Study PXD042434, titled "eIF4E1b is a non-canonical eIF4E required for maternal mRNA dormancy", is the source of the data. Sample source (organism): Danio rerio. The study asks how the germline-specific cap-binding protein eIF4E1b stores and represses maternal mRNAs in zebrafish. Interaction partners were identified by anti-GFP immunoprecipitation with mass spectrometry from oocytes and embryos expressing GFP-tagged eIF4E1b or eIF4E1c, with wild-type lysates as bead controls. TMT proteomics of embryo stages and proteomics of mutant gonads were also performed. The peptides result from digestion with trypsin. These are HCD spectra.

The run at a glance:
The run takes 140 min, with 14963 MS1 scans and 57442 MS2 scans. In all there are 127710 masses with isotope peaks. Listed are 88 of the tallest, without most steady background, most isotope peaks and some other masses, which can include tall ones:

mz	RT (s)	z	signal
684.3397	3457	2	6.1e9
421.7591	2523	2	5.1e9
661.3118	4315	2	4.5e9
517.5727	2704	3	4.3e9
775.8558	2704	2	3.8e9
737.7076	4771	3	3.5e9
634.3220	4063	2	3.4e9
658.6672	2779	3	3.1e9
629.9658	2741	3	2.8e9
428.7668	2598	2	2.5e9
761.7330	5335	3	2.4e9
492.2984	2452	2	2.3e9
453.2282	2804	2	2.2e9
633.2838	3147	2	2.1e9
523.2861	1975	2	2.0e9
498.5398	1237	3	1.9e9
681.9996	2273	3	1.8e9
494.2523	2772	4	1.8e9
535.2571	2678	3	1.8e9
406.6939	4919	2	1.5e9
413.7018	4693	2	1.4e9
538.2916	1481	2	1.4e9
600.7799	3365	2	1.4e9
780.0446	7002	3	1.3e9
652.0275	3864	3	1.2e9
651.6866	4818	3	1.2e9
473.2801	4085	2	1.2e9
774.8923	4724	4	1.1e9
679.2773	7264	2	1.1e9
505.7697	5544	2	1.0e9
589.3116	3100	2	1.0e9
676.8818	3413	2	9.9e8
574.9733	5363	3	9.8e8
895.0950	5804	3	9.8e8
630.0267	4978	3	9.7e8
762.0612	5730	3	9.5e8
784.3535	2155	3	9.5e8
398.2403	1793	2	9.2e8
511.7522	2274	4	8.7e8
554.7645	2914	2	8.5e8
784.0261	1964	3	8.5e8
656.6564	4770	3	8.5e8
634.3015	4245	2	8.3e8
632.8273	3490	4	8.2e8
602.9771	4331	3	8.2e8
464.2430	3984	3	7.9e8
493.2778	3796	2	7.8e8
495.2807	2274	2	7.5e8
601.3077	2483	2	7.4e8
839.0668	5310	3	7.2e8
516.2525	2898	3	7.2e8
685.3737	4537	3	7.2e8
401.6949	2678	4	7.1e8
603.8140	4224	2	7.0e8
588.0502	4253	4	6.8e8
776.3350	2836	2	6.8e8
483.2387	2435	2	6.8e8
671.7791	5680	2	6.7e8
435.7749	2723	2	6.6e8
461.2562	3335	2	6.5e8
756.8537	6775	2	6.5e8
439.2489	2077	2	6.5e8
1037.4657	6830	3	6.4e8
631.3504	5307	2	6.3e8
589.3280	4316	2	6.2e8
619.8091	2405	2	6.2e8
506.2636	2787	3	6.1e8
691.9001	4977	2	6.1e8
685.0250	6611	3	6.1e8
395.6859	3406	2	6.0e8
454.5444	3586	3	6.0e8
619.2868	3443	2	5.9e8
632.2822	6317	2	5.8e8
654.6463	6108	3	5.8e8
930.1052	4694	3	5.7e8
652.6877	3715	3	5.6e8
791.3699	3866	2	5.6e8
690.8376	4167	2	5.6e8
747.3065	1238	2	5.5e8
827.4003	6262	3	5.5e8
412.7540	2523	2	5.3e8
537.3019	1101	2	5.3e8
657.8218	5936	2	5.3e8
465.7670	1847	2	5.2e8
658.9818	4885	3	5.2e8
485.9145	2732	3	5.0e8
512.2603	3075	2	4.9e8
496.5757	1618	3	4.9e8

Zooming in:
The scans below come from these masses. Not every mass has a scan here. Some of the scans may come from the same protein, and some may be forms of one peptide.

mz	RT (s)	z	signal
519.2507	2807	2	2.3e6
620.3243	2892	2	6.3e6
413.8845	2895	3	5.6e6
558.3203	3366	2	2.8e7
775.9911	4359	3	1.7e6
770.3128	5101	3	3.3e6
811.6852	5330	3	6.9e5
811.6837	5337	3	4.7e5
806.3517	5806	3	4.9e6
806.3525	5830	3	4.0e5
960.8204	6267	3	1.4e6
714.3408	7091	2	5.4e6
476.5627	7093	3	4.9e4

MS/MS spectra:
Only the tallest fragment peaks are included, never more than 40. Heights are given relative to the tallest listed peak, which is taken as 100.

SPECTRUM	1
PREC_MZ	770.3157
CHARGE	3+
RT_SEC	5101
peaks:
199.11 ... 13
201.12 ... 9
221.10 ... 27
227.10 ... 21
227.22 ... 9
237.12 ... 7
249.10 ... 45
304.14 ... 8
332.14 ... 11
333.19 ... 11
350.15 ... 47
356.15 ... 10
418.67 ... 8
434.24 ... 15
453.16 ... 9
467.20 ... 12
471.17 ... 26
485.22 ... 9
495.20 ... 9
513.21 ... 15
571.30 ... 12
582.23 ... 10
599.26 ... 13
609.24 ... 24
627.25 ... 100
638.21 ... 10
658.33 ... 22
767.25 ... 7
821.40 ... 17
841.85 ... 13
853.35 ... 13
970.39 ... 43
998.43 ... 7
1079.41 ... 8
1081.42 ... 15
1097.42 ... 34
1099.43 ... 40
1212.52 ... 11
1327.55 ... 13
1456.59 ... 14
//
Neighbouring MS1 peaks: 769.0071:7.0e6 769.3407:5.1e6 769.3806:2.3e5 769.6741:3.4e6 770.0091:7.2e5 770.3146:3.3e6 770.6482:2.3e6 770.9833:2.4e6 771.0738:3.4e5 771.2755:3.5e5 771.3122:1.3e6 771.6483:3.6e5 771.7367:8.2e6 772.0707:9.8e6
Peptide matches:
  [-17.0265]-QHTYNPEEDLEC[+45.9877]YSHTWK (probable)
From: F-box only protein 50 (nccrp1, Q568V3)
Labelled peaks: [(627.25, "b5"), (350.15, "b3"), (249.10, "b2"), (970.39, "y7"), (1099.43, "y8"), (1097.42, "b9"), (221.10, "a2"), (471.17, "internal PEED"), (609.24, "b5-H2O"), (658.33, "y5"), (227.10, "internal PE"), (821.40, "y6"), (513.21, "b4"), (1081.42, "y8-H2O"), (434.24, "y3"), (1456.59, "y11"), (199.11, "internal PE-CO"), (1327.55, "y10"), (853.35, "b7"), (599.26, "a5"), (841.85, "y13(2+)"), (571.30, "y4"), (332.14, "b3-H2O"), (1212.52, "y9"), (333.19, "y2"), (356.15, "internal PEE"), (485.22, "a4"), (495.20, "b4-H2O"), (418.67, "b7-NH3(2+)"), (1079.41, "b9-H2O")]

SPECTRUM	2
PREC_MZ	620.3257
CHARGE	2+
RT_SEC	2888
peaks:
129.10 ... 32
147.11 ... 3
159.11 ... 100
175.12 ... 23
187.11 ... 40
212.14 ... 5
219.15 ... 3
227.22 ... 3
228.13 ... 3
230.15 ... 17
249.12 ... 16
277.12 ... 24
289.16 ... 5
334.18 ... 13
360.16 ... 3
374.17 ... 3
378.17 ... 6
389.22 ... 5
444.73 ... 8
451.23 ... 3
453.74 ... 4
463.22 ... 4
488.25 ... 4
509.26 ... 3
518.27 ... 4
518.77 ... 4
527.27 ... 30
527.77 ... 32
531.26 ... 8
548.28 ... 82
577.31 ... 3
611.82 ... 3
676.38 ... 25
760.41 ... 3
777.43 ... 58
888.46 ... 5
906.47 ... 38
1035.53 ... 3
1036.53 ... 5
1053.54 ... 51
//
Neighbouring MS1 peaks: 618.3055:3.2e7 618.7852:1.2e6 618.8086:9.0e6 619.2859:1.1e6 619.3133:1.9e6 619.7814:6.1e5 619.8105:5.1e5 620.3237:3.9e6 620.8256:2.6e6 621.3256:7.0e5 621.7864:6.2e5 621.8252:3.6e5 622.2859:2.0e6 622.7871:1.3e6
Peptide matches:
  SVFETKPFER (confident)
From: F-box only protein 50 (nccrp1, Q568V3)
Labelled peaks: [(159.11, "a2"), (548.28, "y4"), (777.43, "y6"), (1053.54, "y8"), (187.11, "b2"), (906.47, "y7"), (527.77, "y8(2+) 13C"), (527.27, "y8(2+)"), (676.38, "y5"), (277.12, "internal FE"), (175.12, "y1"), (230.15, "internal TK"), (249.12, "internal FE-CO"), (334.18, "b3"), (444.73, "y7-H2O(2+)"), (531.26, "y4-NH3"), (378.17, "internal FET"), (888.46, "y7-H2O"), (389.22, "y6(2+)"), (212.14, "internal TK-H2O"), (463.22, "b4"), (518.77, "y8-H2O(2+) 13C"), (518.27, "y8-H2O(2+)"), (453.74, "y7(2+)"), (451.23, "y3"), (1035.53, "y8-H2O"), (374.17, "internal PFE"), (360.16, "internal FET-H2O"), (760.41, "y6-NH3")]

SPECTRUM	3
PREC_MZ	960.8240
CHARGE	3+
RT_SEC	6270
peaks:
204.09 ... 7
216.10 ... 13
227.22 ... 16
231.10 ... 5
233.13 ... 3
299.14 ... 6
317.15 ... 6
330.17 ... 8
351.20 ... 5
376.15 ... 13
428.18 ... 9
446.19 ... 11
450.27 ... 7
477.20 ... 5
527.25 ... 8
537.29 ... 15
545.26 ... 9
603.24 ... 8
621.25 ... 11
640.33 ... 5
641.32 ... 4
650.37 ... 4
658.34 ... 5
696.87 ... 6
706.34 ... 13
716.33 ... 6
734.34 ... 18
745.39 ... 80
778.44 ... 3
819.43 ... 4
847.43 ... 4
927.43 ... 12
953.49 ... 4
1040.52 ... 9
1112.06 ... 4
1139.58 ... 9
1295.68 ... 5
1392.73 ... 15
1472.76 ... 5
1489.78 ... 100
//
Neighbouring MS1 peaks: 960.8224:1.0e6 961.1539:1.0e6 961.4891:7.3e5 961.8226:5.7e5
Peptide matches:
  TNTEVLPYDTSGIPPGVVIC[+45.9877]QLPQHR (probable)
From: F-box only protein 50 (nccrp1, Q568V3)
Labelled peaks: [(1489.78, "y13"), (745.39, "y13(2+)"), (537.29, "y4"), (1392.73, "y12"), (216.10, "b2"), (376.15, "internal PYD"), (927.43, "y7"), (446.19, "b4"), (621.25, "internal PYDTSG"), (545.26, "b5"), (428.18, "b4-H2O"), (1139.58, "y9"), (1040.52, "y8"), (527.25, "b5-H2O"), (330.17, "internal TEV"), (450.27, "internal PPGVV"), (696.87, "y12(2+)"), (299.14, "b3-H2O"), (317.15, "b3"), (477.20, "internal PYDT"), (351.20, "internal PPGV"), (231.10, "internal TE"), (658.34, "b6"), (1472.76, "y13-NH3"), (640.33, "b6-H2O"), (1295.68, "y11"), (641.32, "b6-NH3"), (1112.06, "y20(2+)"), (650.37, "y5"), (778.44, "y6")]

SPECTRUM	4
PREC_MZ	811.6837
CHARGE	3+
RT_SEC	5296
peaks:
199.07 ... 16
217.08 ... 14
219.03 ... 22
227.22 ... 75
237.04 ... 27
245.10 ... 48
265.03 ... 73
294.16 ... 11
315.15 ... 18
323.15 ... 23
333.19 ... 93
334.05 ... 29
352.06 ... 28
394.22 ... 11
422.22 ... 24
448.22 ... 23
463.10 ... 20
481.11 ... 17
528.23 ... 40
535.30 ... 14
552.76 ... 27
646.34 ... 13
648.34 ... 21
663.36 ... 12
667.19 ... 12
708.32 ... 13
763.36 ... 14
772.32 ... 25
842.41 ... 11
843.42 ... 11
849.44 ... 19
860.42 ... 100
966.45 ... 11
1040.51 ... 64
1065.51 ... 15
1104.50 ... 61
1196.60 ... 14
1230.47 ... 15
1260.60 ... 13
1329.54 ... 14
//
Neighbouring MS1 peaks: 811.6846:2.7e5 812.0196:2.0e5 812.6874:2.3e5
Peptide matches:
  C[+45.9877]DSEWQLGAHGVPM[+15.9949]PDTVDWK (probable)
From: F-box only protein 50 (nccrp1, Q568V3)
Labelled peaks: [(860.42, "y7"), (333.19, "y2"), (265.03, "b2"), (1040.51, "y9-CH4SO"), (1104.50, "y9"), (245.10, "internal PM[+15.9949]"), (528.23, "internal PDTVD"), (334.05, "b3-H2O"), (352.06, "b3"), (552.76, "y9(2+)"), (237.04, "a2"), (448.22, "y3"), (323.15, "internal GAHG"), (648.34, "y5"), (463.10, "b4-H2O"), (315.15, "internal WQ"), (481.11, "b4"), (199.07, "internal SE-H2O"), (1230.47, "b11"), (1329.54, "b12"), (217.08, "internal SE"), (1196.60, "y11-CH4SO"), (763.36, "y6"), (1260.60, "y11"), (667.19, "b5"), (294.16, "internal HGV"), (842.41, "y7-H2O")]

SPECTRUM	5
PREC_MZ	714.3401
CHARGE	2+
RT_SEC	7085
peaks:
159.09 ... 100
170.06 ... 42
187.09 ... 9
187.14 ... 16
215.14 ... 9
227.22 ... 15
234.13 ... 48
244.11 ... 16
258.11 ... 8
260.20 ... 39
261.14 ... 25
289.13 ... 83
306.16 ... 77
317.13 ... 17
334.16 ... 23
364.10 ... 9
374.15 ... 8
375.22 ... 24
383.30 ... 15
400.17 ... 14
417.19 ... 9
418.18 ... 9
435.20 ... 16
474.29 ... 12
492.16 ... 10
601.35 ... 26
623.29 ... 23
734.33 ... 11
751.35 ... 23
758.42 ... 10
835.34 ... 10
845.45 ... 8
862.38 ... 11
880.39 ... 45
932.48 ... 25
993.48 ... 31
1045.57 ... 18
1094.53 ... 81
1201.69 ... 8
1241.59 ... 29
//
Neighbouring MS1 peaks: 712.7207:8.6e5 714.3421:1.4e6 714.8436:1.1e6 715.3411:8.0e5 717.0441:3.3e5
Peptide matches:
  WFTLEQC[+45.9877]VDLK (probable)
From: F-box only protein 50 (nccrp1, Q568V3)
Labelled peaks: [(159.09, "immonium W"), (1094.53, "y9"), (306.16, "a2"), (880.39, "y7"), (260.20, "y2"), (993.48, "y8"), (1241.59, "y10"), (375.22, "y3"), (623.29, "y5"), (334.16, "b2"), (751.35, "y6"), (187.14, "internal TL-CO"), (435.20, "b3"), (474.29, "y4"), (862.38, "y7-H2O"), (492.16, "internal QC[+45.9877]VD"), (215.14, "internal TL"), (364.10, "internal C[+45.9877]VD"), (417.19, "b3-H2O"), (258.11, "internal EQ")]

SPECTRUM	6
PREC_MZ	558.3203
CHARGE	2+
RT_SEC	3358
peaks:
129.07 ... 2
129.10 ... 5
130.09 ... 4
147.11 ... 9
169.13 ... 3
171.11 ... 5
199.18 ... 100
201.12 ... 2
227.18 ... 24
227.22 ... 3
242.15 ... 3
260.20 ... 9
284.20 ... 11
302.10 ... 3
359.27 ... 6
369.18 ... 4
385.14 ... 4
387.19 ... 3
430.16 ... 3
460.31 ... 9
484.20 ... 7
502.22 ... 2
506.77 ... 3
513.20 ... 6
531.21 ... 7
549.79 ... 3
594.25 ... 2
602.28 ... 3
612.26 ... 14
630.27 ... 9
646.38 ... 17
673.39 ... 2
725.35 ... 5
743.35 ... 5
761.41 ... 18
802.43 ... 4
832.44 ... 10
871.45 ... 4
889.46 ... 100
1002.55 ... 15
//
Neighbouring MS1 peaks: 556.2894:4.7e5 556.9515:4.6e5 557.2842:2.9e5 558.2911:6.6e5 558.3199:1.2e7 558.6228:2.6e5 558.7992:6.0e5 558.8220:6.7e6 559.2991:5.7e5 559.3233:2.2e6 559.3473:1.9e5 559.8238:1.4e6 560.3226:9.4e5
Peptide matches:
  LLGADGETVIK (confident)
From: F-box only protein 50 (nccrp1, Q568V3)
Labelled peaks: [(199.18, "a2"), (889.46, "y9"), (227.18, "b2"), (761.41, "y7"), (646.38, "y6"), (1002.55, "y10"), (284.20, "b3"), (832.44, "y8"), (260.20, "y2"), (460.31, "y4"), (147.11, "y1"), (359.27, "y3"), (171.11, "internal LG"), (129.10, "y1-H2O"), (871.45, "y9-H2O"), (130.09, "y1-NH3"), (387.19, "internal GETV"), (242.15, "internal LGA"), (302.10, "internal DGE"), (129.07, "internal GA"), (201.12, "internal TV")]

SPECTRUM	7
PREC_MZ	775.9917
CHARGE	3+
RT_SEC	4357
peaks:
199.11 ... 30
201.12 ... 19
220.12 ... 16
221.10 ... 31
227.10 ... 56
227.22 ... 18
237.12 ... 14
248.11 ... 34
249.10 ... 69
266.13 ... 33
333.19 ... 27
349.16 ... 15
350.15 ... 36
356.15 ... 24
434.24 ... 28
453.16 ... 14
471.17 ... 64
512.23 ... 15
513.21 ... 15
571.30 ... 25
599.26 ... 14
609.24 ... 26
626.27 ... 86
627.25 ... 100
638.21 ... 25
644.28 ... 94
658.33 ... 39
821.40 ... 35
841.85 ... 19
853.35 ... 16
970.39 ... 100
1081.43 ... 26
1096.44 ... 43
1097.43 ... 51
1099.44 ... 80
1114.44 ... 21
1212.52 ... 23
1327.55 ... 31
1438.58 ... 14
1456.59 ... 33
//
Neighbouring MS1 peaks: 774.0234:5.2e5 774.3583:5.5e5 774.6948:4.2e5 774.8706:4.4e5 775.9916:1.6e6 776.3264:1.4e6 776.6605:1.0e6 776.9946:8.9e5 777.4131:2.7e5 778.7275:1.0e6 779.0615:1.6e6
Against scan 1, this peptide measures about 17.03 Da heavier. Recurring here: scan 1's y5, y6, y7, y8, y9, y10, y11 and y13(2+). Moved by the same mass: scan 1's b2 to 266.13, b5 to 644.28, b9 to 1114.44.
Peptide matches:
  QHTYNPEEDLEC[+45.9877]YSHTWK (probable)
From: F-box only protein 50 (nccrp1, Q568V3)
Labelled peaks: [(627.25, "b5-NH3"), (970.39, "y7"), (644.28, "b5"), (626.27, "b5-H2O"), (1099.44, "y8"), (249.10, "b2-NH3"), (471.17, "internal PEED"), (227.10, "internal PE"), (1097.43, "b9-NH3"), (1096.44, "b9-H2O"), (658.33, "y5"), (350.15, "b3-NH3"), (821.40, "y6"), (248.11, "b2-H2O"), (1456.59, "y11"), (266.13, "b2"), (1327.55, "y10"), (199.11, "internal PE-CO"), (434.24, "y3"), (333.19, "y2"), (1081.43, "y8-H2O"), (571.30, "y4"), (356.15, "internal PEE"), (1212.52, "y9"), (1114.44, "b9"), (841.85, "y13(2+)"), (853.35, "b7-NH3"), (513.21, "b4-NH3"), (349.16, "b3-H2O"), (512.23, "b4-H2O"), (1438.58, "y11-H2O")]

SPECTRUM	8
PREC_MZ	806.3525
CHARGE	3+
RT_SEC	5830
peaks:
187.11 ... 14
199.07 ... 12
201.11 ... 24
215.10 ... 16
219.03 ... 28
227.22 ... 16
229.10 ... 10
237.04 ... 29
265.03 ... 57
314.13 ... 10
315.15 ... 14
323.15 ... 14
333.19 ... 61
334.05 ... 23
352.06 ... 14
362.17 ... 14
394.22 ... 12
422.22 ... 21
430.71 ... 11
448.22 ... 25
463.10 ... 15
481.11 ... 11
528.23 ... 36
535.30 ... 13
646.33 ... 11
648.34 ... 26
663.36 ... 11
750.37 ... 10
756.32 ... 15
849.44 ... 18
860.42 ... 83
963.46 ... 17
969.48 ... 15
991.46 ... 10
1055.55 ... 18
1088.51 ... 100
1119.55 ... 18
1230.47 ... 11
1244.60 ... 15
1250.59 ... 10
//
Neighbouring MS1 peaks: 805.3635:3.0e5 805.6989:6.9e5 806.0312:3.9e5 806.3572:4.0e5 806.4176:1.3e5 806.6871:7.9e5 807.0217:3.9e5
Relative to scan 4, the neutral mass is about 15.99 Da lighter. The peaks in common include scan 4's b2, b3, b4, b11, y2, y3, y5 and y7. Shifted by that mass: scan 4's y9 to 1088.51, y11 to 1244.60.
Peptide matches:
  C[+45.9877]DSEWQLGAHGVPMPDTVDWK (probable)
From: F-box only protein 50 (nccrp1, Q568V3)
Labelled peaks: [(1088.51, "y9"), (860.42, "y7"), (333.19, "y2"), (265.03, "b2"), (528.23, "internal PDTVD"), (237.04, "a2"), (648.34, "y5"), (448.22, "y3"), (201.11, "internal PM-CO"), (334.05, "b3-H2O"), (215.10, "internal VD"), (463.10, "b4-H2O"), (1244.60, "y11"), (352.06, "b3"), (187.11, "internal VD-CO"), (315.15, "internal WQ"), (323.15, "internal GAHG"), (430.71, "y7(2+)"), (481.11, "b4"), (1230.47, "b11"), (314.13, "internal PDT"), (229.10, "internal PM"), (991.46, "y8")]

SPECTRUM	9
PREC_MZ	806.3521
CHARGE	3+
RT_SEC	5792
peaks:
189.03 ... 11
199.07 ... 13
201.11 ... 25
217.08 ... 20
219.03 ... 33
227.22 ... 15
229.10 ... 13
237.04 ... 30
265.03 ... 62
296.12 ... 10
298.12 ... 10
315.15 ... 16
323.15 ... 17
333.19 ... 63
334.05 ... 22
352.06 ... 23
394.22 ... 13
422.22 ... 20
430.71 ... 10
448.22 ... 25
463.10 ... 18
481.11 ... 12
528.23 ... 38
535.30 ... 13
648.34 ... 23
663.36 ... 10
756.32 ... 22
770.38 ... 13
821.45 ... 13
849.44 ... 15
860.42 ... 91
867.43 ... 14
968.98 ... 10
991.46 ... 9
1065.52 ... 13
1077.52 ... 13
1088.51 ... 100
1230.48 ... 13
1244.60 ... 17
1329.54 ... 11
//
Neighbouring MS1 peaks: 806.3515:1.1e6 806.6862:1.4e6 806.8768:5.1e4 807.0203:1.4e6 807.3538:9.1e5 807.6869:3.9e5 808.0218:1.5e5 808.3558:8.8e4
The same precursor as scan 8. Shared peaks include scan 8's y2, y3, y5, y7, y7(2+), y8, y9 and y11.
Peptide matches:
  C[+45.9877]DSEWQLGAHGVPMPDTVDWK (probable)
From: F-box only protein 50 (nccrp1, Q568V3)
Labelled peaks: [(1088.51, "y9"), (860.42, "y7"), (333.19, "y2"), (265.03, "b2"), (528.23, "internal PDTVD"), (237.04, "a2"), (201.11, "internal PM-CO"), (448.22, "y3"), (352.06, "b3"), (648.34, "y5"), (334.05, "b3-H2O"), (217.08, "internal SE"), (463.10, "b4-H2O"), (1244.60, "y11"), (323.15, "internal GAHG"), (315.15, "internal WQ"), (867.43, "y16-NH3(2+)"), (229.10, "internal PM"), (199.07, "internal SE-H2O"), (1230.48, "b11"), (481.11, "b4"), (1329.54, "b12"), (968.98, "y17(2+)"), (430.71, "y7(2+)"), (991.46, "y8")]

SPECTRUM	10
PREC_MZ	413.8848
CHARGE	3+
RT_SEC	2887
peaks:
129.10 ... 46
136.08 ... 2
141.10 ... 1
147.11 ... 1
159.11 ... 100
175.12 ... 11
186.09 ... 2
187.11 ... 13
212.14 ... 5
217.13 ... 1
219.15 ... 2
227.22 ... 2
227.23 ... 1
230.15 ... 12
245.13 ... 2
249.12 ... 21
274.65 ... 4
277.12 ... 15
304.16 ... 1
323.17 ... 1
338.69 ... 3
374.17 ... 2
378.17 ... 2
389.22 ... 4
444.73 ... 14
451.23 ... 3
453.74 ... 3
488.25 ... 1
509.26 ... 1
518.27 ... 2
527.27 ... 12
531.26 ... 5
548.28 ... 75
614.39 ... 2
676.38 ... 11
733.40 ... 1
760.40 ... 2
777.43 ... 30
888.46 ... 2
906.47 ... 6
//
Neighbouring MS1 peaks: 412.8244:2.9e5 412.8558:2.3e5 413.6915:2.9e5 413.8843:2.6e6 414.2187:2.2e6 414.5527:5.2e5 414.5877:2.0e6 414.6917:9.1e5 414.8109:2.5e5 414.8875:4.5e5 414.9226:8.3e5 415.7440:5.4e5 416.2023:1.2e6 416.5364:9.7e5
Same neutral mass as scan 2, at another charge and at about the same time. The peaks in common include that scan's y3, y4, y5, y6, y6(2+), y7, y7(2+) and y8(2+).
Peptide matches:
  SVFETKPFER (confident)
From: F-box only protein 50 (nccrp1, Q568V3)
Labelled peaks: [(159.11, "a2"), (548.28, "y4"), (777.43, "y6"), (249.12, "internal FE-CO"), (277.12, "internal FE"), (444.73, "y7-H2O(2+)"), (187.11, "b2"), (230.15, "internal TK"), (527.27, "y8(2+)"), (175.12, "y1"), (676.38, "y5"), (906.47, "y7"), (212.14, "internal TK-H2O"), (531.26, "y4-NH3"), (389.22, "y6(2+)"), (274.65, "y4(2+)"), (451.23, "y3"), (338.69, "y5(2+)"), (453.74, "y7(2+)"), (518.27, "y8-H2O(2+)"), (378.17, "internal FET"), (374.17, "internal PFE"), (888.46, "y7-H2O"), (245.13, "internal PF"), (760.40, "y6-NH3"), (304.16, "y2"), (217.13, "internal PF-CO")]

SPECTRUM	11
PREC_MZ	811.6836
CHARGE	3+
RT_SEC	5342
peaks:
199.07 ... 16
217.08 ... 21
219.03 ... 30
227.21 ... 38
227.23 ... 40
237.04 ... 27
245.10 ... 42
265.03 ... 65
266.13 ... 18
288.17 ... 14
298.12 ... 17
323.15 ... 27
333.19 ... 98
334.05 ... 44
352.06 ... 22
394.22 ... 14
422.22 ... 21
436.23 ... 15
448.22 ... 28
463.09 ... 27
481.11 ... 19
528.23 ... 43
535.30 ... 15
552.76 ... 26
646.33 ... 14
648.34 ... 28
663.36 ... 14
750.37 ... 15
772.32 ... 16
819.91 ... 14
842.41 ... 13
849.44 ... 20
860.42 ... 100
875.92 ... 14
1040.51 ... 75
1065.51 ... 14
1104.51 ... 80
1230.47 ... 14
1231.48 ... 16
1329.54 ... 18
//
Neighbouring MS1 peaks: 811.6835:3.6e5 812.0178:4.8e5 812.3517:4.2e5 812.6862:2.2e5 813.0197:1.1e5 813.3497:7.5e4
The same precursor as scan 4. The peaks in common include that scan's b11, b12, y2, y3, y5, y7, y9 and y9(2+).
Peptide matches:
  C[+45.9877]DSEWQLGAHGVPM[+15.9949]PDTVDWK (probable)
From: F-box only protein 50 (nccrp1, Q568V3)
Labelled peaks: [(860.42, "y7"), (333.19, "y2"), (1104.51, "y9"), (1040.51, "y9-CH4SO"), (265.03, "b2"), (334.05, "b3-H2O"), (528.23, "internal PDTVD"), (245.10, "internal PM[+15.9949]"), (448.22, "y3"), (648.34, "y5"), (463.09, "b4-H2O"), (237.04, "a2"), (323.15, "internal GAHG"), (552.76, "y9(2+)"), (352.06, "b3"), (217.08, "internal SE"), (481.11, "b4"), (266.13, "internal GAH"), (1329.54, "b12"), (199.07, "internal SE-H2O"), (1231.48, "b11 13C"), (819.91, "y15(2+)"), (1230.47, "b11"), (842.41, "y7-H2O")]

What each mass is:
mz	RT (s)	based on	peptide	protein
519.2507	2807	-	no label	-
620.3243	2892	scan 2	SVFETKPFER	nccrp1
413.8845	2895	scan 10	SVFETKPFER	nccrp1
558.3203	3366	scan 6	LLGADGETVIK	nccrp1
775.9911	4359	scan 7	QHTYNPEEDLEC[+45.9877]YSHTWK	nccrp1
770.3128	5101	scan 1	[-17.0265]-QHTYNPEEDLEC[+45.9877]YSHTWK	nccrp1
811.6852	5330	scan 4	C[+45.9877]DSEWQLGAHGVPM[+15.9949]PDTVDWK	nccrp1
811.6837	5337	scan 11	C[+45.9877]DSEWQLGAHGVPM[+15.9949]PDTVDWK	nccrp1
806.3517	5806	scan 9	C[+45.9877]DSEWQLGAHGVPMPDTVDWK	nccrp1
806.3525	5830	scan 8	C[+45.9877]DSEWQLGAHGVPMPDTVDWK	nccrp1
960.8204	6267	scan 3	TNTEVLPYDTSGIPPGVVIC[+45.9877]QLPQHR	nccrp1
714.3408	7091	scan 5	WFTLEQC[+45.9877]VDLK	nccrp1
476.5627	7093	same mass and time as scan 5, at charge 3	WFTLEQC[+45.9877]VDLK	nccrp1

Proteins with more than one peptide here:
- Scans 1, 2, 3, 4, 5, 6, 7, 8, 9, 10 and 11: 6 peptides of F-box only protein 50 (nccrp1, Q568V3). These scans cover residues 9-39, 85-121 and 159-187 of its 237 residues.